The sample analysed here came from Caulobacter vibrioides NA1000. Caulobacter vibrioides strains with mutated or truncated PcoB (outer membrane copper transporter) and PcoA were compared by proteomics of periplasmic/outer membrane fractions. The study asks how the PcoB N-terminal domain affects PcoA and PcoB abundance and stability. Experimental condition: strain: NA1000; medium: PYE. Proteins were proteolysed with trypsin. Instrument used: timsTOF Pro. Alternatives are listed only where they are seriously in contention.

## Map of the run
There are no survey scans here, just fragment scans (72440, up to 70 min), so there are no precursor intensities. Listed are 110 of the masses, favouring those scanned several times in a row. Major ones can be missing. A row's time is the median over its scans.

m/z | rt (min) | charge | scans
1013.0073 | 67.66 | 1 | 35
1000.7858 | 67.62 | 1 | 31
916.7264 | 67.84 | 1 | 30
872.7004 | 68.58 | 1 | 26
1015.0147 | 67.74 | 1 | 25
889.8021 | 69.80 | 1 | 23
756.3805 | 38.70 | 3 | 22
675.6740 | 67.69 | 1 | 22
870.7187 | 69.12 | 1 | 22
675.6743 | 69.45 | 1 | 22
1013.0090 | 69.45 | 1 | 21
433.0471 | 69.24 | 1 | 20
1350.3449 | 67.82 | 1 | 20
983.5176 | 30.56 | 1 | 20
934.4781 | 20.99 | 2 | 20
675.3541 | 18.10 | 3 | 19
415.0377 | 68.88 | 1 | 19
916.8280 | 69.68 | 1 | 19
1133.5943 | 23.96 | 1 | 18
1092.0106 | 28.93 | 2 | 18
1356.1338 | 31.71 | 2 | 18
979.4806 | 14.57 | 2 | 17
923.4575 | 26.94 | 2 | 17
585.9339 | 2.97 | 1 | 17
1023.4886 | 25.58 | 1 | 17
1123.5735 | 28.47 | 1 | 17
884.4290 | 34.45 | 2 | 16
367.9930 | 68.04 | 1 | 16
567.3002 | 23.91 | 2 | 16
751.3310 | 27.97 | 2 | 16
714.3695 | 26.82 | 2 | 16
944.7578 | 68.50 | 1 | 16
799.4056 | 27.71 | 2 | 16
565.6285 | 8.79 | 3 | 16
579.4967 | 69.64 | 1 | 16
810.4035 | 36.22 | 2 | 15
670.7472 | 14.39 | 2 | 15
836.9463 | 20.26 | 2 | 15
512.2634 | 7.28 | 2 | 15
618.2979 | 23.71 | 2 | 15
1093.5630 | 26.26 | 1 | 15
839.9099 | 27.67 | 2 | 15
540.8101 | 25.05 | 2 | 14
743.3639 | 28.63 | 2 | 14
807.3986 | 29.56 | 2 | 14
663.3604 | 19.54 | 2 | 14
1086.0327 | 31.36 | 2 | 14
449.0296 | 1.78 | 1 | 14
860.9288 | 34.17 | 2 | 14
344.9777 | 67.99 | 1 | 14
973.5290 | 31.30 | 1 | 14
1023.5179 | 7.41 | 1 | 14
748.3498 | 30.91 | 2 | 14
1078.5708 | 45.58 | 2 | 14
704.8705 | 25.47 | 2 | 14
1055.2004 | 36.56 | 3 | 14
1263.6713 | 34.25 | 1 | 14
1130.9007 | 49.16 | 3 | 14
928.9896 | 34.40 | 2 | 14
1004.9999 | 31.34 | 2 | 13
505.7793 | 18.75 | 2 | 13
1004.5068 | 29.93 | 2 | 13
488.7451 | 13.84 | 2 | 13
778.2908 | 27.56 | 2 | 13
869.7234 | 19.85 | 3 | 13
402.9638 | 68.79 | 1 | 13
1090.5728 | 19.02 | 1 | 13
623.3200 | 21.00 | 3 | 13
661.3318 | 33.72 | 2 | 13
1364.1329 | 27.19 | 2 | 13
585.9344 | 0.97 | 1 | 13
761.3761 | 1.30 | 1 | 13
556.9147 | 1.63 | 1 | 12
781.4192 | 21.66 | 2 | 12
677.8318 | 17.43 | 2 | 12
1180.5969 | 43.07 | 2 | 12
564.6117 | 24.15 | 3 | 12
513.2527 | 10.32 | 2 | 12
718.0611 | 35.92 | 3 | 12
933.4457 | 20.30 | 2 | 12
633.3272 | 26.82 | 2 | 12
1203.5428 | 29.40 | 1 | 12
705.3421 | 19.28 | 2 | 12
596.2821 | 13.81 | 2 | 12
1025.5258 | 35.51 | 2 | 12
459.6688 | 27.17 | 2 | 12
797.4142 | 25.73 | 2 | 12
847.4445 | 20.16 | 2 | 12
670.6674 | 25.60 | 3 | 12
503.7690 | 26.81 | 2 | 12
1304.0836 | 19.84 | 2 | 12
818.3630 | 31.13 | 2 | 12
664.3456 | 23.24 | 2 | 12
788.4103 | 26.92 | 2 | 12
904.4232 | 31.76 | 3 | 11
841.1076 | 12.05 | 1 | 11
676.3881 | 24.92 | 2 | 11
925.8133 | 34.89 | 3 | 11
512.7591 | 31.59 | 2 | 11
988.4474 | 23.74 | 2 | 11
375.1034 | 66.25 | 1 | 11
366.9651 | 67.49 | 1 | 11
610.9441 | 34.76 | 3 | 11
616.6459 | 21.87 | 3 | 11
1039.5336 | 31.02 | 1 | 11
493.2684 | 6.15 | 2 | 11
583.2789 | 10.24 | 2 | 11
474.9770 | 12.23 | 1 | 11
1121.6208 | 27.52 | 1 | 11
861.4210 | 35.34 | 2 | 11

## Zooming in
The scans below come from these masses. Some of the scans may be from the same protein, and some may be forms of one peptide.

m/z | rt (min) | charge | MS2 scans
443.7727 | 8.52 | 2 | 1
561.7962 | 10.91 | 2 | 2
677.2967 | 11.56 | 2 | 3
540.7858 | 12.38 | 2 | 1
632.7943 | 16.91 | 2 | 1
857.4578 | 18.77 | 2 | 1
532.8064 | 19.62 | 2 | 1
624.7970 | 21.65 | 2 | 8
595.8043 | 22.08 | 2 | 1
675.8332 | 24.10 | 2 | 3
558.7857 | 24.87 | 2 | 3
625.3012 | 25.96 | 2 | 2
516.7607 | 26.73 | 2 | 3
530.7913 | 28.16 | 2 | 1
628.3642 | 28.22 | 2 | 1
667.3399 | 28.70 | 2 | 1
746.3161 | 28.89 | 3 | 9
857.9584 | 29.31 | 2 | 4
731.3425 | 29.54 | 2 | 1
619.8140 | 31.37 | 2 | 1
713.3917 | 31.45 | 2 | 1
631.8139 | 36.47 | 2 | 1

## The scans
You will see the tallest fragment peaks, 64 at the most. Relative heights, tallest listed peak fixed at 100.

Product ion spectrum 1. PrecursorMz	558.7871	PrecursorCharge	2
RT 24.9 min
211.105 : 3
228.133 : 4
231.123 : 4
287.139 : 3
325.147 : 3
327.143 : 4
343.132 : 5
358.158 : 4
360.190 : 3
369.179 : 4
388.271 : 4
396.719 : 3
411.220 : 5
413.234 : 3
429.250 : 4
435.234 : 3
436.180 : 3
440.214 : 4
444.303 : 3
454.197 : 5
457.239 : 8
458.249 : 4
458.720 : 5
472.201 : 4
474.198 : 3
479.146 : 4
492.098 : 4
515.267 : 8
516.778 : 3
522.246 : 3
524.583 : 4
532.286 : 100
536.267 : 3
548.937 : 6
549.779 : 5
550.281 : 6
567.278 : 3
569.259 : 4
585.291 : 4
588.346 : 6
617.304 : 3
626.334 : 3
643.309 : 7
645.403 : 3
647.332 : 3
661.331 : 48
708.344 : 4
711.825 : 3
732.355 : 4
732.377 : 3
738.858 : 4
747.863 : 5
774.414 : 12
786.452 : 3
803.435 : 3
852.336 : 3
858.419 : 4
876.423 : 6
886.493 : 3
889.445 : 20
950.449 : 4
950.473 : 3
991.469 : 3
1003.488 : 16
Fragment annotation: {"211.105": "b2-NH3+", "228.133": "b2+", "325.147": "b3-H2O+", "358.158": "internal-DLE", "435.234": "y3+", "472.201": "internal-NDLE", "515.267": "y4-NH3+", "532.286": "y4+", "549.779": "p-H2O++", "550.281": "p-NH3++", "567.278": "b5-H2O+", "585.291": "b5+", "643.309": "y5-H2O+", "661.331": "y5+", "774.414": "y6+", "889.445": "y7+", "1003.488": "y8+"}
First choice: LNDLEPPYR (99%)

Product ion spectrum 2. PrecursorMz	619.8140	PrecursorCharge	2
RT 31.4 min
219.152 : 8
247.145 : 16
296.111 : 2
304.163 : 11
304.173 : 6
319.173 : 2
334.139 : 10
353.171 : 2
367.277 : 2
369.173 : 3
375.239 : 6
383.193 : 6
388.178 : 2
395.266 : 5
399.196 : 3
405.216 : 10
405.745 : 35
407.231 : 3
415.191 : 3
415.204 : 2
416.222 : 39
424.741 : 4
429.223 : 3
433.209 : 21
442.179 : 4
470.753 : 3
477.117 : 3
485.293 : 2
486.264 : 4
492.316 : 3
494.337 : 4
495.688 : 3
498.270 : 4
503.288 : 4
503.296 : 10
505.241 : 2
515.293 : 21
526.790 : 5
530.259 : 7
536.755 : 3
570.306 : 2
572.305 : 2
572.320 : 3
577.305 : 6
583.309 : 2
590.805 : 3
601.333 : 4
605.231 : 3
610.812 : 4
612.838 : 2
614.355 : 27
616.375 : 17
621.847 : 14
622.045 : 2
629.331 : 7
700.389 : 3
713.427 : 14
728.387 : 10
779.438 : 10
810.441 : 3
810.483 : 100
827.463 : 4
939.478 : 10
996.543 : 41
Fragment annotation: {"375.239": "y3+", "442.179": "b4-H2O+", "485.293": "y4-H2O+", "486.264": "y4-NH3+", "503.296": "y4+", "526.790": "y8++", "605.231": "b5-H2O+", "610.812": "p-H2O++", "616.375": "y5+", "779.438": "y6+", "939.478": "y7+"}
First choice: EGLC[Carbamidomethyl]YLQVTR (90%)

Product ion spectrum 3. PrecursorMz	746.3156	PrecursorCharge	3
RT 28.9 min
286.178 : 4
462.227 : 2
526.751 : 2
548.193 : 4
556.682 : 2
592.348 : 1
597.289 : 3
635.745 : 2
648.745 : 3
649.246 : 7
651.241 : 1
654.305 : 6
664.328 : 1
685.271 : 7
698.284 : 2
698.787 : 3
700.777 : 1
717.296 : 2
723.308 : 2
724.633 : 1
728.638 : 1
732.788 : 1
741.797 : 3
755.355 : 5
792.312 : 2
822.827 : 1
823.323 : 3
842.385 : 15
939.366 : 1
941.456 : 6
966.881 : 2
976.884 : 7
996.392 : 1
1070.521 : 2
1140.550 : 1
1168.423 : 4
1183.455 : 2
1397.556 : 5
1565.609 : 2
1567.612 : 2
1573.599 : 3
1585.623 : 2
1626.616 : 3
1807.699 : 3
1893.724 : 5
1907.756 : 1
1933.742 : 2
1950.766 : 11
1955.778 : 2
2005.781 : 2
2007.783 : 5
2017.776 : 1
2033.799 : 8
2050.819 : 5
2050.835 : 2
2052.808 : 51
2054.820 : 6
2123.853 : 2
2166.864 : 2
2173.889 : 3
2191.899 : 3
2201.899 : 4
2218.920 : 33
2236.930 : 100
Fragment annotation: no assignments
First choice: unidentified

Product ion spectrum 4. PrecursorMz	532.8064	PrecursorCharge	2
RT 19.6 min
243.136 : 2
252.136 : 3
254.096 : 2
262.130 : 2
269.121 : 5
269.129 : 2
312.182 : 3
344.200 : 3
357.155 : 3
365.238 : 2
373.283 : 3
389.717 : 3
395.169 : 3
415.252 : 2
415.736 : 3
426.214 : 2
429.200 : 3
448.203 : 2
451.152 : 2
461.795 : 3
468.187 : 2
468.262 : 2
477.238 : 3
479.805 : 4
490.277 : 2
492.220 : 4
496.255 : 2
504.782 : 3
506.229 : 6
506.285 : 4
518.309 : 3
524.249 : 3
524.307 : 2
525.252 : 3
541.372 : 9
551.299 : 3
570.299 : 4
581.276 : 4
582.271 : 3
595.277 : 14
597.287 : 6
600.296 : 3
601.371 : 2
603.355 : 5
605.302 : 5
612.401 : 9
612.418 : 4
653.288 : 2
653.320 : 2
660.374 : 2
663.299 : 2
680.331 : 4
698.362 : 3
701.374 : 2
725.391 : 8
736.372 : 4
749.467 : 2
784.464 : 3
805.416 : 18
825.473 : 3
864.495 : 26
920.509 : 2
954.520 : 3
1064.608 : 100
Fragment annotation: {"373.283": "y3+", "395.169": "internal-DHAA", "496.255": "a5+", "506.229": "b5-H2O+", "524.249": "b5+", "541.372": "y5+", "595.277": "b6+", "612.401": "y6+", "749.467": "y7+", "805.416": "b8+", "864.495": "y8+", "1064.608": "p+"}
First choice: SIDHAAPILK (99%)

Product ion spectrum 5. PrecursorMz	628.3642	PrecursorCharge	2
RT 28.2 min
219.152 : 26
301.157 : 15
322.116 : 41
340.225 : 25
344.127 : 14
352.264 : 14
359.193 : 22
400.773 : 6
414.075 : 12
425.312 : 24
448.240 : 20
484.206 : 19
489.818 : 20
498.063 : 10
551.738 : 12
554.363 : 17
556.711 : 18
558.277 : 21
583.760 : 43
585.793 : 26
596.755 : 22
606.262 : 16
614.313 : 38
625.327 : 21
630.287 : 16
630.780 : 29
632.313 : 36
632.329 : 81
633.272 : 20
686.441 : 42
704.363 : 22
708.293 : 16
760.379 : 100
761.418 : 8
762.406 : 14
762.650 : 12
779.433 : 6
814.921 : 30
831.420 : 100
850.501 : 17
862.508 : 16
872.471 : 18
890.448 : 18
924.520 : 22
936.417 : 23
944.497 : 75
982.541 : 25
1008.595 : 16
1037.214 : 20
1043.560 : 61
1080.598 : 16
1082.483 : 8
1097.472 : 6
Fragment annotation: {"359.193": "y3-H2O+", "425.312": "b4+", "448.240": "y4+", "614.313": "y6-H2O+", "632.329": "y6+", "760.379": "y8+", "831.420": "y9+", "944.497": "y10+", "1043.560": "y11+"}
First choice: VLVLAGAPSAETK (99%)

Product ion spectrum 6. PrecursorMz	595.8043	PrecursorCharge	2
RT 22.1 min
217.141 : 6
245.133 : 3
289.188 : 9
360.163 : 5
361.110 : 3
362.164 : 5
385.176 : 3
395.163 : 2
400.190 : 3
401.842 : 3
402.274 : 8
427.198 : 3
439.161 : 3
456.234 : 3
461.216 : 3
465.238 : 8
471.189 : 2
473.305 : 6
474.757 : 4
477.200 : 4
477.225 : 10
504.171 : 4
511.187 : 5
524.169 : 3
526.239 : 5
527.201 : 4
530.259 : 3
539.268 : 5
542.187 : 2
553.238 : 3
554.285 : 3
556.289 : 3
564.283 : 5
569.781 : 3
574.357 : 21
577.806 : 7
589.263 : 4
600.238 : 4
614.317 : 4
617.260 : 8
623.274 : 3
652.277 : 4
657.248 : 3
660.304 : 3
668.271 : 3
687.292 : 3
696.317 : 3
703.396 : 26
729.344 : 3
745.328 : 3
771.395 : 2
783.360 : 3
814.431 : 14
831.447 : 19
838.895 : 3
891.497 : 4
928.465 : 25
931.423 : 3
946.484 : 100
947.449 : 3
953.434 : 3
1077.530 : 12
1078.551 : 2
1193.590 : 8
Fragment annotation: {"217.141": "a2+", "245.133": "b2+", "289.188": "y3+", "360.163": "b3+", "402.274": "y4+", "465.238": "y9-NH3++", "471.189": "b4-NH3+", "473.305": "y5+", "530.259": "y10-H2O++", "539.268": "y10++", "574.357": "y6+", "589.263": "a5+", "600.238": "b5-NH3+", "617.260": "b5+", "703.396": "y7+", "814.431": "y8-NH3+", "831.447": "y8+", "928.465": "y9-H2O+", "946.484": "y9+", "1077.530": "y10+"}
First choice: LMDQETALAAK (99%)

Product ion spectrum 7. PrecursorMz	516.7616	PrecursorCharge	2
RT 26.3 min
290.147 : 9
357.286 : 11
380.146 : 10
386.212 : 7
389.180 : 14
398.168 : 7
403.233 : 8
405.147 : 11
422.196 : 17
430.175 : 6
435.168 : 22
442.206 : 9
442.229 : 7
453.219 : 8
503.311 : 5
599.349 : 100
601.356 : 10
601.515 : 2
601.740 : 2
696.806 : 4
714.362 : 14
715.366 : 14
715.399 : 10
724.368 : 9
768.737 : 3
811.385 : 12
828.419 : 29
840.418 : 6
Fragment annotation: {"290.147": "y2+", "403.233": "y3+", "599.349": "y5+", "811.385": "y7-NH3+", "828.419": "y7+"}
First choice: GFNDPVLDR (95%)

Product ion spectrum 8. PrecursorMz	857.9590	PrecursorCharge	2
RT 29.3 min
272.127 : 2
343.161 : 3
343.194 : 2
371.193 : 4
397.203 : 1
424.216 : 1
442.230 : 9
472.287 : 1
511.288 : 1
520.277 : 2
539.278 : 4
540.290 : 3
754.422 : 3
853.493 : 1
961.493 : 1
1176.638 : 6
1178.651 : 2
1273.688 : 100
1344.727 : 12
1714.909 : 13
Fragment annotation: {"272.127": "b3+", "371.193": "b4+", "424.216": "b5-H2O+", "442.230": "b5+", "472.287": "y4+", "511.288": "a6+", "520.277": "internal-PPPEV", "539.278": "b6+", "540.290": "y10++", "754.422": "y7+", "853.493": "y8+", "961.493": "b10+", "1176.638": "y11+", "1273.688": "y12+", "1344.727": "y13+", "1714.909": "p+"}
First choice: AEAVAPPPEVPANPSIR (99%)

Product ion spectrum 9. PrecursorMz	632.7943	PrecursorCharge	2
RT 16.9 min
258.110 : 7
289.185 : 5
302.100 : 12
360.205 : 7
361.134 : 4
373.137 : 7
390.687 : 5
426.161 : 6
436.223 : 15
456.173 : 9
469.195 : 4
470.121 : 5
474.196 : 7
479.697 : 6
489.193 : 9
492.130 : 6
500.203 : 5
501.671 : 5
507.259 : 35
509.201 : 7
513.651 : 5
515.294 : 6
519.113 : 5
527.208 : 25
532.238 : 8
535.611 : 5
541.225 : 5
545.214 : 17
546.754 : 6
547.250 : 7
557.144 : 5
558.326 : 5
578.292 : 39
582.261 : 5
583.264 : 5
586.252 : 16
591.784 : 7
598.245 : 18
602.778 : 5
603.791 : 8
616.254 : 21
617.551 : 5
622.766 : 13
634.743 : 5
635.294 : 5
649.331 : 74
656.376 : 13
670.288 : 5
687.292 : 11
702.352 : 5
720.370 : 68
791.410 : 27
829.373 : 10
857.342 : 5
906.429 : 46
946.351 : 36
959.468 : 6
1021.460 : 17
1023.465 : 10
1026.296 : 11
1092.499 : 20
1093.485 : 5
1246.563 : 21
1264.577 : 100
Fragment annotation: {"258.110": "internal-AAD", "289.185": "y3+", "302.100": "internal-ADD", "373.137": "internal-AADD", "436.223": "y4+", "456.173": "b5-H2O+", "507.259": "y5+", "527.208": "b6-H2O+", "545.214": "b6+", "546.754": "y12++", "578.292": "y6+", "582.261": "y13++", "598.245": "b7-H2O+", "616.254": "b7+", "649.331": "y7+", "687.292": "b8+", "720.370": "y8+", "791.410": "y9+", "829.373": "b10+", "906.429": "y10+", "1021.460": "y11+", "1092.499": "y12+", "1264.577": "p+"}
First choice: TAADDAAAAAM[Oxidation]AAK (99%)

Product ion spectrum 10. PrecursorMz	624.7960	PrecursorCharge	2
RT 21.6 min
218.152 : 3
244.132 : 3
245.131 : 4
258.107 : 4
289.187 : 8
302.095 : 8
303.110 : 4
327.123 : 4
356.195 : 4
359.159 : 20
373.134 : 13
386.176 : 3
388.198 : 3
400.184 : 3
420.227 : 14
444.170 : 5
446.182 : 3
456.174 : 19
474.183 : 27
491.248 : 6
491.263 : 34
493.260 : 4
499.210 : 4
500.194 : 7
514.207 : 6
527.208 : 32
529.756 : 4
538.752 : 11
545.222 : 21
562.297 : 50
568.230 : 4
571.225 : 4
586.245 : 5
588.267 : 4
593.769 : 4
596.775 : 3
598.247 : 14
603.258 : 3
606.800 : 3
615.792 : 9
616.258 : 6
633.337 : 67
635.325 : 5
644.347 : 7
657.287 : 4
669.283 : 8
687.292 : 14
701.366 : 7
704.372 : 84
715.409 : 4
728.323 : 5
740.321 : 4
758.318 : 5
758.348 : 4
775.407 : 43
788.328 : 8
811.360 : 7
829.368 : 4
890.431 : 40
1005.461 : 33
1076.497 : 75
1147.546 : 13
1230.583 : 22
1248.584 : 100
Compared with scan 9, the neutral mass is about 16.00 Da lighter. The peaks in common include scan 9's b6+, b7+, b8+, b10+ and y3+. Moved by the same mass: scan 9's y4+ to 420.227, y5+ to 491.263, y6+ to 562.297, y7+ to 633.337, y8+ to 704.372.
Fragment annotation: {"218.152": "y2+", "244.132": "b3+", "258.107": "internal-AAD", "289.187": "y3+", "302.095": "internal-ADD", "359.159": "b4+", "373.134": "internal-AADD", "420.227": "y4+", "456.174": "b5-H2O+", "474.183": "b5+", "491.263": "y5+", "527.208": "b6-H2O+", "529.756": "y12-H2O++", "538.752": "y12++", "545.222": "b6+", "562.297": "y6+", "598.247": "b7-H2O+", "615.792": "p-H2O++", "616.258": "b7+", "633.337": "y7+", "669.283": "b8-H2O+", "687.292": "b8+", "704.372": "y8+", "740.321": "b9-H2O+", "758.318": "b9+", "775.407": "y9+", "811.360": "b10-H2O+", "829.368": "b10+", "890.431": "y10+", "1005.461": "y11+", "1076.497": "y12+", "1147.546": "y13+", "1248.584": "p+"}
First choice: TAADDAAAAAMAAK (99%)

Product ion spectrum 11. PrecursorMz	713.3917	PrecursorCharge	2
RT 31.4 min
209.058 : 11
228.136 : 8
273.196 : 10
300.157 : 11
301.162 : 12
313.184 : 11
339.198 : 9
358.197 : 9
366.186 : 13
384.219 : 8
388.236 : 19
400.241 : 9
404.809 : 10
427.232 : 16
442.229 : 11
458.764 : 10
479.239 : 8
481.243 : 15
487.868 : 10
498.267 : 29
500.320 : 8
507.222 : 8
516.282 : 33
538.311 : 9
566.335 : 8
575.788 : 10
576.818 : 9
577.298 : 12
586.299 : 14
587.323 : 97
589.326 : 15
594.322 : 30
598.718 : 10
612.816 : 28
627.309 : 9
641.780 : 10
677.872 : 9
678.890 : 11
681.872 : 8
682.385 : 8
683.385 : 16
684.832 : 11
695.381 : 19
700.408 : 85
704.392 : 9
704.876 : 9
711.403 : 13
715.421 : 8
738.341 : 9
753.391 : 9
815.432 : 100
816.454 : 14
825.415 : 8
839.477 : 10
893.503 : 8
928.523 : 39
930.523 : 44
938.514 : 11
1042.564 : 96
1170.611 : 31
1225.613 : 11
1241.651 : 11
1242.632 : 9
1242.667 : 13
Fragment annotation: {"313.184": "internal-LAQ", "384.219": "b4+", "388.236": "y4+", "481.243": "b5-NH3+", "498.267": "b5+", "516.282": "y5+", "576.818": "y11-H2O++", "577.298": "y11-NH3++", "587.323": "y6+", "594.322": "b6-NH3+", "612.816": "y12-NH3++", "677.872": "y13++", "683.385": "y7-NH3+", "700.408": "y7+", "704.392": "p-H2O++", "704.876": "p-NH3++", "815.432": "y8+", "839.477": "b8+", "928.523": "y9+", "1042.564": "y10+", "1170.611": "y11+", "1241.651": "y12+"}
First choice: ALAQNLDLAQAAAR (99%)

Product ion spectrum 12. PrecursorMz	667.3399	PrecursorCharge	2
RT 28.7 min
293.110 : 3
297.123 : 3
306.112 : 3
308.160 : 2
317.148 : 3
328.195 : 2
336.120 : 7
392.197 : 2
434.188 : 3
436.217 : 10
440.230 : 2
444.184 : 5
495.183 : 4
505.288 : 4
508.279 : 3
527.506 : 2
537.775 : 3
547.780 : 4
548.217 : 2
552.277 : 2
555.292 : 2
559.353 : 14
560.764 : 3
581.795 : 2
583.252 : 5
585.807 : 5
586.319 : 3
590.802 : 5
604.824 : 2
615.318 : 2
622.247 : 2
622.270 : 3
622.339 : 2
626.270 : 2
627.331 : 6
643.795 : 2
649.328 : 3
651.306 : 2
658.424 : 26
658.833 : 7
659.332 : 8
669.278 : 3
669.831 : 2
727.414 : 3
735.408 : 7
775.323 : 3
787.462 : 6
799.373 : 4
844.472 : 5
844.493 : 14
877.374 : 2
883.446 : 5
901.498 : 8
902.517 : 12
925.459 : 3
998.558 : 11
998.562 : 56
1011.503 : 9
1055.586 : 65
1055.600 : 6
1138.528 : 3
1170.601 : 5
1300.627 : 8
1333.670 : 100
Fragment annotation: {"328.195": "y3-NH3+", "336.120": "b3+", "559.353": "y5+", "585.807": "y12++", "658.424": "y6+", "658.833": "p-NH3++", "659.332": "p-NH3++ 13C", "775.323": "b8+", "787.462": "y7+", "844.493": "y8+", "901.498": "y9+", "998.562": "y10+", "1055.586": "y11+", "1170.601": "y12+", "1333.670": "p+"}
First choice: YDGPGGEVTLVAR (99%)

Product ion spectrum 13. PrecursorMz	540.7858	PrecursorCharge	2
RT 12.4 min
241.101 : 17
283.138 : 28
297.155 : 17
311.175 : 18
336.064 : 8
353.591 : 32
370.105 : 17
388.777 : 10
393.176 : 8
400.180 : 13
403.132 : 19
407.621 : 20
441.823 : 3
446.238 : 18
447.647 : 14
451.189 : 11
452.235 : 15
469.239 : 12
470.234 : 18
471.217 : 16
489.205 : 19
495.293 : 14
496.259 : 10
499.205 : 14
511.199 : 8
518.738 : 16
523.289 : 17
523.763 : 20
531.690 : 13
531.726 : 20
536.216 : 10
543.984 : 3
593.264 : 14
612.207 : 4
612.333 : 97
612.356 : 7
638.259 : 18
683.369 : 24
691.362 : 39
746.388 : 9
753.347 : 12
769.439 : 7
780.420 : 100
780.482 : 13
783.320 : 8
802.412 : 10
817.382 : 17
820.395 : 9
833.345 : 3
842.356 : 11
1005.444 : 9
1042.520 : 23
Fragment annotation: {"283.138": "b3-H2O+", "297.155": "internal-QPA", "469.239": "b5+", "496.259": "b10++", "523.289": "internal-PPKAE", "612.333": "y6+", "683.369": "y7+", "780.420": "y8+"}
First choice: ATQPAPPKAEA (80%)

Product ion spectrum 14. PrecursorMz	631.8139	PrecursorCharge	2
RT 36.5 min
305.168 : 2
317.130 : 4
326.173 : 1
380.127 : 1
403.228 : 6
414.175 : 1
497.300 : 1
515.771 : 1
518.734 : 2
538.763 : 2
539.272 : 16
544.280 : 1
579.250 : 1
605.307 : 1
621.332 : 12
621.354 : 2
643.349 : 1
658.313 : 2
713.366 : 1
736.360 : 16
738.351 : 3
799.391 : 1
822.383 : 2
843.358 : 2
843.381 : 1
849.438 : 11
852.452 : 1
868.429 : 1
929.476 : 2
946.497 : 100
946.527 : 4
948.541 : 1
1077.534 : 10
Fragment annotation: {"317.130": "b3+", "326.173": "internal-PID", "403.228": "y3+", "414.175": "b4+", "539.272": "y9++", "621.332": "y5+", "736.360": "y6+", "849.438": "y7+", "929.476": "y8-NH3+", "946.497": "y8+", "1077.534": "y9+"}
First choice: ANMPIDFAVER (99%)

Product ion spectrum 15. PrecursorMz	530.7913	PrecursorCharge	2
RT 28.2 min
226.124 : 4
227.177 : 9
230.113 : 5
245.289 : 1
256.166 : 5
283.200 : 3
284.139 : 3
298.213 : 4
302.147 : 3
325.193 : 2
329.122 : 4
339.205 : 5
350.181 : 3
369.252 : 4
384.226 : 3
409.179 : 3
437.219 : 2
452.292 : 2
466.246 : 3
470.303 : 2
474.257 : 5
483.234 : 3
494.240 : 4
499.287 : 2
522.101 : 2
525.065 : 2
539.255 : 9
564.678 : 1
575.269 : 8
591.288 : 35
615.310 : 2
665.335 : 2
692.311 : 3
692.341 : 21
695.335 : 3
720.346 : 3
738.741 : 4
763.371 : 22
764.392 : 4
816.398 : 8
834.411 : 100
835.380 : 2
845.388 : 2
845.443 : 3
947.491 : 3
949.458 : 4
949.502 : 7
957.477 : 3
Fragment annotation: {"227.177": "b2+", "256.166": "internal-LAA", "298.213": "b3+", "369.252": "b4+", "437.219": "y3+", "452.292": "b5-H2O+", "470.303": "b5+", "474.257": "y9++", "494.240": "y4+", "591.288": "y5+", "692.341": "y6+", "763.371": "y7+", "816.398": "y8-H2O+", "834.411": "y8+", "947.491": "y9+"}
First choice: LLAATPGFDR (99%)

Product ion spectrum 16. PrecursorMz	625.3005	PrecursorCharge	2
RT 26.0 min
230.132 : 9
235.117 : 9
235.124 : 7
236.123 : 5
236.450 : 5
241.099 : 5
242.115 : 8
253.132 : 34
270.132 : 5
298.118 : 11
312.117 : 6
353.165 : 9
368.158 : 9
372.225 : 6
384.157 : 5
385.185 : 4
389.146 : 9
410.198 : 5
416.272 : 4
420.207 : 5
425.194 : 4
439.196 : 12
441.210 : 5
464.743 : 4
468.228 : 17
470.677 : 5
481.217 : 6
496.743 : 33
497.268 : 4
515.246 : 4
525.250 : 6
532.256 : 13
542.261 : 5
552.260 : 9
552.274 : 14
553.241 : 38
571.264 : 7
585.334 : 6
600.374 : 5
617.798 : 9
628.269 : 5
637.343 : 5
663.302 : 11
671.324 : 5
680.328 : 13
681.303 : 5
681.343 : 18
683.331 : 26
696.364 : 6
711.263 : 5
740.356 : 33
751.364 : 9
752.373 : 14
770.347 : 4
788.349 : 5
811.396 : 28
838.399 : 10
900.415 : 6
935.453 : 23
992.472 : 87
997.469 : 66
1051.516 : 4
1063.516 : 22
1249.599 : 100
Fragment annotation: {"230.132": "a2+", "235.117": "y2-H2O+", "253.132": "y2+", "368.158": "y3+", "439.196": "y4+", "468.228": "y9++", "481.217": "b5-H2O+", "496.743": "y10++", "497.268": "internal-PSAQI", "532.256": "y11++", "552.260": "b6-H2O+", "552.274": "y5+", "663.302": "y6-NH3+", "680.328": "y6+", "681.303": "b7-NH3+", "751.364": "y7+", "811.396": "b8+", "838.399": "y8+", "935.453": "y9+", "992.472": "y10+", "997.469": "b10+", "1063.516": "y11+"}
First choice: WAGPSAQIADPH (99%)

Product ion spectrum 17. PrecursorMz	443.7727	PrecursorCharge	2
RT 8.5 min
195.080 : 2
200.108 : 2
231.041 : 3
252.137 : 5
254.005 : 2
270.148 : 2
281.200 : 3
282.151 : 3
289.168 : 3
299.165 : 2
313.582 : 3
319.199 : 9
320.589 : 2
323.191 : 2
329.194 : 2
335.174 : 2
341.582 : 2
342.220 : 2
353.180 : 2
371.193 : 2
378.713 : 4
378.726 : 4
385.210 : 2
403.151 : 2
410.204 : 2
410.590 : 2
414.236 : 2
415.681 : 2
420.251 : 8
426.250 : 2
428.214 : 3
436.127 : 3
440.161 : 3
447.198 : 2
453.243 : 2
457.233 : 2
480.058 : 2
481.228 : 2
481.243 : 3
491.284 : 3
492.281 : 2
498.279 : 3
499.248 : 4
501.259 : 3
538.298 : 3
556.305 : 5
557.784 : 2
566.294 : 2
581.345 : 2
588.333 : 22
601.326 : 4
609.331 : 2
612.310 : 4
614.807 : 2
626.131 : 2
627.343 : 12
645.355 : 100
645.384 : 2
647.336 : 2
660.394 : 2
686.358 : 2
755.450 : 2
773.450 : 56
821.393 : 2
Fragment annotation: {"281.200": "b3-H2O+", "319.199": "y3+", "371.193": "internal-PATT", "378.713": "y8-NH3++", "420.251": "y4+", "491.284": "y5+", "588.333": "y6+", "627.343": "y7-H2O+", "645.355": "y7+", "755.450": "y8-H2O+", "773.450": "y8+"}
First choice: IKGPATTAK (99%)

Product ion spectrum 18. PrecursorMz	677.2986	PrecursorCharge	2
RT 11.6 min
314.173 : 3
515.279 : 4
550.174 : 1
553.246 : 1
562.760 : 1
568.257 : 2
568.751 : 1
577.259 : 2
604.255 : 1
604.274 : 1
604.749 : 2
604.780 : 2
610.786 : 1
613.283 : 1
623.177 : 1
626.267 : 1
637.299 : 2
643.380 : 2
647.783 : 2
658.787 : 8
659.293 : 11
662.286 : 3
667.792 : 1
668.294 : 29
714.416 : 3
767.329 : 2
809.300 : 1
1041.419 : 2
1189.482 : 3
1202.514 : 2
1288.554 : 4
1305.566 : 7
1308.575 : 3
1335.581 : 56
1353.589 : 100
Fragment annotation: no assignments
First choice: no reliable match

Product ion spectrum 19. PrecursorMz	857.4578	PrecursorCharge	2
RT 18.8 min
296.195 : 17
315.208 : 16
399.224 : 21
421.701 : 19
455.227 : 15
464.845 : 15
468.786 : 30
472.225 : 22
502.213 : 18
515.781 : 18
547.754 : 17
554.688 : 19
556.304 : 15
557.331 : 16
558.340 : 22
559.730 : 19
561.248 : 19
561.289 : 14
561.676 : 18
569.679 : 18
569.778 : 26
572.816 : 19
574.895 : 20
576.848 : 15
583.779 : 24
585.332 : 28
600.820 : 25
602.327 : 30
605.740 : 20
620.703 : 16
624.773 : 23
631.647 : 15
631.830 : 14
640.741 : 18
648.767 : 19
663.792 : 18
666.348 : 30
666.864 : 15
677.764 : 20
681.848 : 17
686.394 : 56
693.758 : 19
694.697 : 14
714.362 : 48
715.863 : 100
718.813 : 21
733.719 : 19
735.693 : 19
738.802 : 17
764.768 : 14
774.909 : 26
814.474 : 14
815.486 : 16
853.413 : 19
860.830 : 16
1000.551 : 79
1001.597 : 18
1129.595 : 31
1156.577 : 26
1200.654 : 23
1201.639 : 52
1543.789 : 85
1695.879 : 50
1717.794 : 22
Fragment annotation: {"556.304": "y10-H2O++", "557.331": "a6+", "558.340": "y5+", "585.332": "b6+", "600.820": "y11++", "686.394": "y6+", "714.362": "b7+", "715.863": "y13++", "814.474": "y7+", "1000.551": "y9+", "1129.595": "y10+", "1156.577": "b11+", "1200.654": "y11+", "1543.789": "y14+"}
First choice: AVITEAEGEKQAQIAR (99%)

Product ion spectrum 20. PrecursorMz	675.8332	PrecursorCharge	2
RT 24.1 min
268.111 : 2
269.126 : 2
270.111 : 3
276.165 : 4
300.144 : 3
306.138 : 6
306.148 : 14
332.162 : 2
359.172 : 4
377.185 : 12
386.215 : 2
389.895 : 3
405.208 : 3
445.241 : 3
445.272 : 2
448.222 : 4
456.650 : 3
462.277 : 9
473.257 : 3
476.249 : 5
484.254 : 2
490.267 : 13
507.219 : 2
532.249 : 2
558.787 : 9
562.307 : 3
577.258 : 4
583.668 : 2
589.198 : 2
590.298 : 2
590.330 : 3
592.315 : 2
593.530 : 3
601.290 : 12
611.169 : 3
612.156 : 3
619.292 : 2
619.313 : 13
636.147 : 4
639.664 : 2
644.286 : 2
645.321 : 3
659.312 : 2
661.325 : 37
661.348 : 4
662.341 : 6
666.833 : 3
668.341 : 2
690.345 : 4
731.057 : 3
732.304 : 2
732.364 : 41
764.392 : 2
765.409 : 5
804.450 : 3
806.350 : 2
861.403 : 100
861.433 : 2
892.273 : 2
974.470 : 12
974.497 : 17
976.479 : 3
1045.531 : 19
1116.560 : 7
Fragment annotation: {"276.165": "y2+", "306.148": "b3+", "359.172": "b4-H2O+", "377.185": "b4+", "405.208": "y3+", "476.249": "y4+", "490.267": "b5+", "558.787": "y11++", "601.290": "b6-H2O+", "619.313": "b6+", "661.325": "y6+", "666.833": "p-H2O++", "690.345": "b7+", "732.364": "y7+", "861.403": "y8+", "974.497": "y9+", "1045.531": "y10+", "1116.560": "y11+"}
First choice: SFAAIEAGQAETR (99%)

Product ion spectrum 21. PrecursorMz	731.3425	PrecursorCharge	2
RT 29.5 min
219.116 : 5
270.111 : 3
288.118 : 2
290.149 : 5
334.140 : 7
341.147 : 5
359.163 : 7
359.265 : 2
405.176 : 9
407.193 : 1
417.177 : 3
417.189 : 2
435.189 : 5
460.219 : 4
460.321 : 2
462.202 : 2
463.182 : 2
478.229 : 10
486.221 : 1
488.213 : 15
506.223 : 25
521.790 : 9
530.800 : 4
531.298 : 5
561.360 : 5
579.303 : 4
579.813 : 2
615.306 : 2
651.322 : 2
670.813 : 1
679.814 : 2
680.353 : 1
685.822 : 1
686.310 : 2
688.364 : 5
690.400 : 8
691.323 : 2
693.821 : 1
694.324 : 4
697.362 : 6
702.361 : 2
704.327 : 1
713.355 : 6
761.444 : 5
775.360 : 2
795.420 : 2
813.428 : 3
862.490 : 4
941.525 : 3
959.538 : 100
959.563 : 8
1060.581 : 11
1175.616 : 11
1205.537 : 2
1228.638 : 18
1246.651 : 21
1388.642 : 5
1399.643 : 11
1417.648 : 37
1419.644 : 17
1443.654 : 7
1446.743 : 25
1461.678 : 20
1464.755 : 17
Fragment annotation: no assignments
First choice: no reliable match

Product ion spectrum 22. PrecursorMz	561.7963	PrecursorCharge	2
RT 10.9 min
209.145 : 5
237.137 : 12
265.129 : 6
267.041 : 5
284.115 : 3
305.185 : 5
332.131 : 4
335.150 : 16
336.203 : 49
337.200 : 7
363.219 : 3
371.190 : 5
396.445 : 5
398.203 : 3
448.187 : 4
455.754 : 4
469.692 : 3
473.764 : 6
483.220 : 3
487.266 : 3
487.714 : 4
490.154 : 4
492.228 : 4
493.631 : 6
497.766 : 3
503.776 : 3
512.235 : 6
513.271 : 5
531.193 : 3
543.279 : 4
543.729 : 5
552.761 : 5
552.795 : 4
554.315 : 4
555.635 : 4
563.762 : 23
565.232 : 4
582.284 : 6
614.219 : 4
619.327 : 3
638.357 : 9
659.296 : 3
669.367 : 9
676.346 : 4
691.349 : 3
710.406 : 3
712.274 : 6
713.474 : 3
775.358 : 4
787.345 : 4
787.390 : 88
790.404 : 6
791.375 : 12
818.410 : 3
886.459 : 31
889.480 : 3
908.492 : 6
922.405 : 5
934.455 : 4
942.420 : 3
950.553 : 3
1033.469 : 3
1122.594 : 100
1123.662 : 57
Fragment annotation: {"237.137": "b2+", "305.185": "y3+", "336.203": "b3+", "483.220": "internal-PEGAQ", "543.279": "y6-H2O+", "552.795": "p-H2O++", "619.327": "b6+", "787.390": "y8+", "818.410": "b8+", "886.459": "y9+", "1122.594": "p+"}
First choice: VHVPEGAQTGK (90%)

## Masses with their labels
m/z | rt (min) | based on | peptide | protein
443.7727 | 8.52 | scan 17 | IKGPATTAK | dipM
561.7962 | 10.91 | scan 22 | VHVPEGAQTGK | dnaJ
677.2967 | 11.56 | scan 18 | unknown | -
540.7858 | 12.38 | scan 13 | ATQPAPPKAEA (uncertain) | Uncharacterized protein (A0A0H3C8B7), if the peptide is right
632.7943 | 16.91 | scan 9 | TAADDAAAAAM[Oxidation]AAK | Uncharacterized protein (A0A0H3C8B7)
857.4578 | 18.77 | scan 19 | AVITEAEGEKQAQIAR | Protein QmcA (A0A0H3CDE5)
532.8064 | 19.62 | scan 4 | SIDHAAPILK | hflX
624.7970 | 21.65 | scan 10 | TAADDAAAAAMAAK | Uncharacterized protein (A0A0H3C8B7)
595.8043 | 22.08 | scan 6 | LMDQETALAAK | Conserved hypothetical cytosolic protein (A0A0H3C6K4)
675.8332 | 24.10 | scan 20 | SFAAIEAGQAETR | Conserved hypothetical cytosolic protein (A0A0H3C6K4)
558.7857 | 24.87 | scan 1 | LNDLEPPYR | dipM
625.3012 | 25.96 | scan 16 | WAGPSAQIADPH | Rhomboid family protease (A0A0H3CBB7)
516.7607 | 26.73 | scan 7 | GFNDPVLDR | Outer membrane efflux protein (A0A0H3C7L5)
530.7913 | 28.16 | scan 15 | LLAATPGFDR | Outer membrane efflux protein (A0A0H3C7L5)
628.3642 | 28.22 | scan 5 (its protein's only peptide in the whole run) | VLVLAGAPSAETK | Conserved hypothetical membrane protein (A0A0H3CBS8) (rests on one peptide)
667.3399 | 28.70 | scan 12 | YDGPGGEVTLVAR | hflX
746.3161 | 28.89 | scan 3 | unknown | -
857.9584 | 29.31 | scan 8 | AEAVAPPPEVPANPSIR | Uncharacterized protein (A0A0H3C8B7)
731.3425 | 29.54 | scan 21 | unknown | -
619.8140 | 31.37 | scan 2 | EGLC[Carbamidomethyl]YLQVTR | Probable branched-chain-amino-acid aminotransferase (A0A0H3CAD9)
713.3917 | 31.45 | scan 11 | ALAQNLDLAQAAAR | Outer membrane efflux protein (A0A0H3C7L5)
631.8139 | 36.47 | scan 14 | ANMPIDFAVER | mmpA

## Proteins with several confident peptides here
- Scans 1 and 17: 2 peptides of Cell division protein DipM (dipM, A0A0H3C9Q9). These scans cover residues 148-156 and 163-171 of its 609 residues.
- Scans 4 and 12: 2 peptides of GTPase HflX (hflX, A0A0H3C7H6). These scans cover residues 8-17 and 411-423 of its 446 residues.
- Scans 6 and 20: 2 peptides of Conserved hypothetical cytosolic protein (CCNA_01139, A0A0H3C6K4). These scans cover residues 76-88 and 179-189 of its 607 residues.
- Scans 7, 11 and 15: 3 peptides of Outer membrane efflux protein (CCNA_01863, A0A0H3C7L5). These scans cover residues 60-68, 73-86 and 125-134 of its 478 residues.
- Scans 8, 9 and 10: 2 peptides of Uncharacterized protein (CCNA_01581, A0A0H3C8B7). These scans cover residues 46-59 and 68-84 of its 110 residues. Scan 13 may belong here too.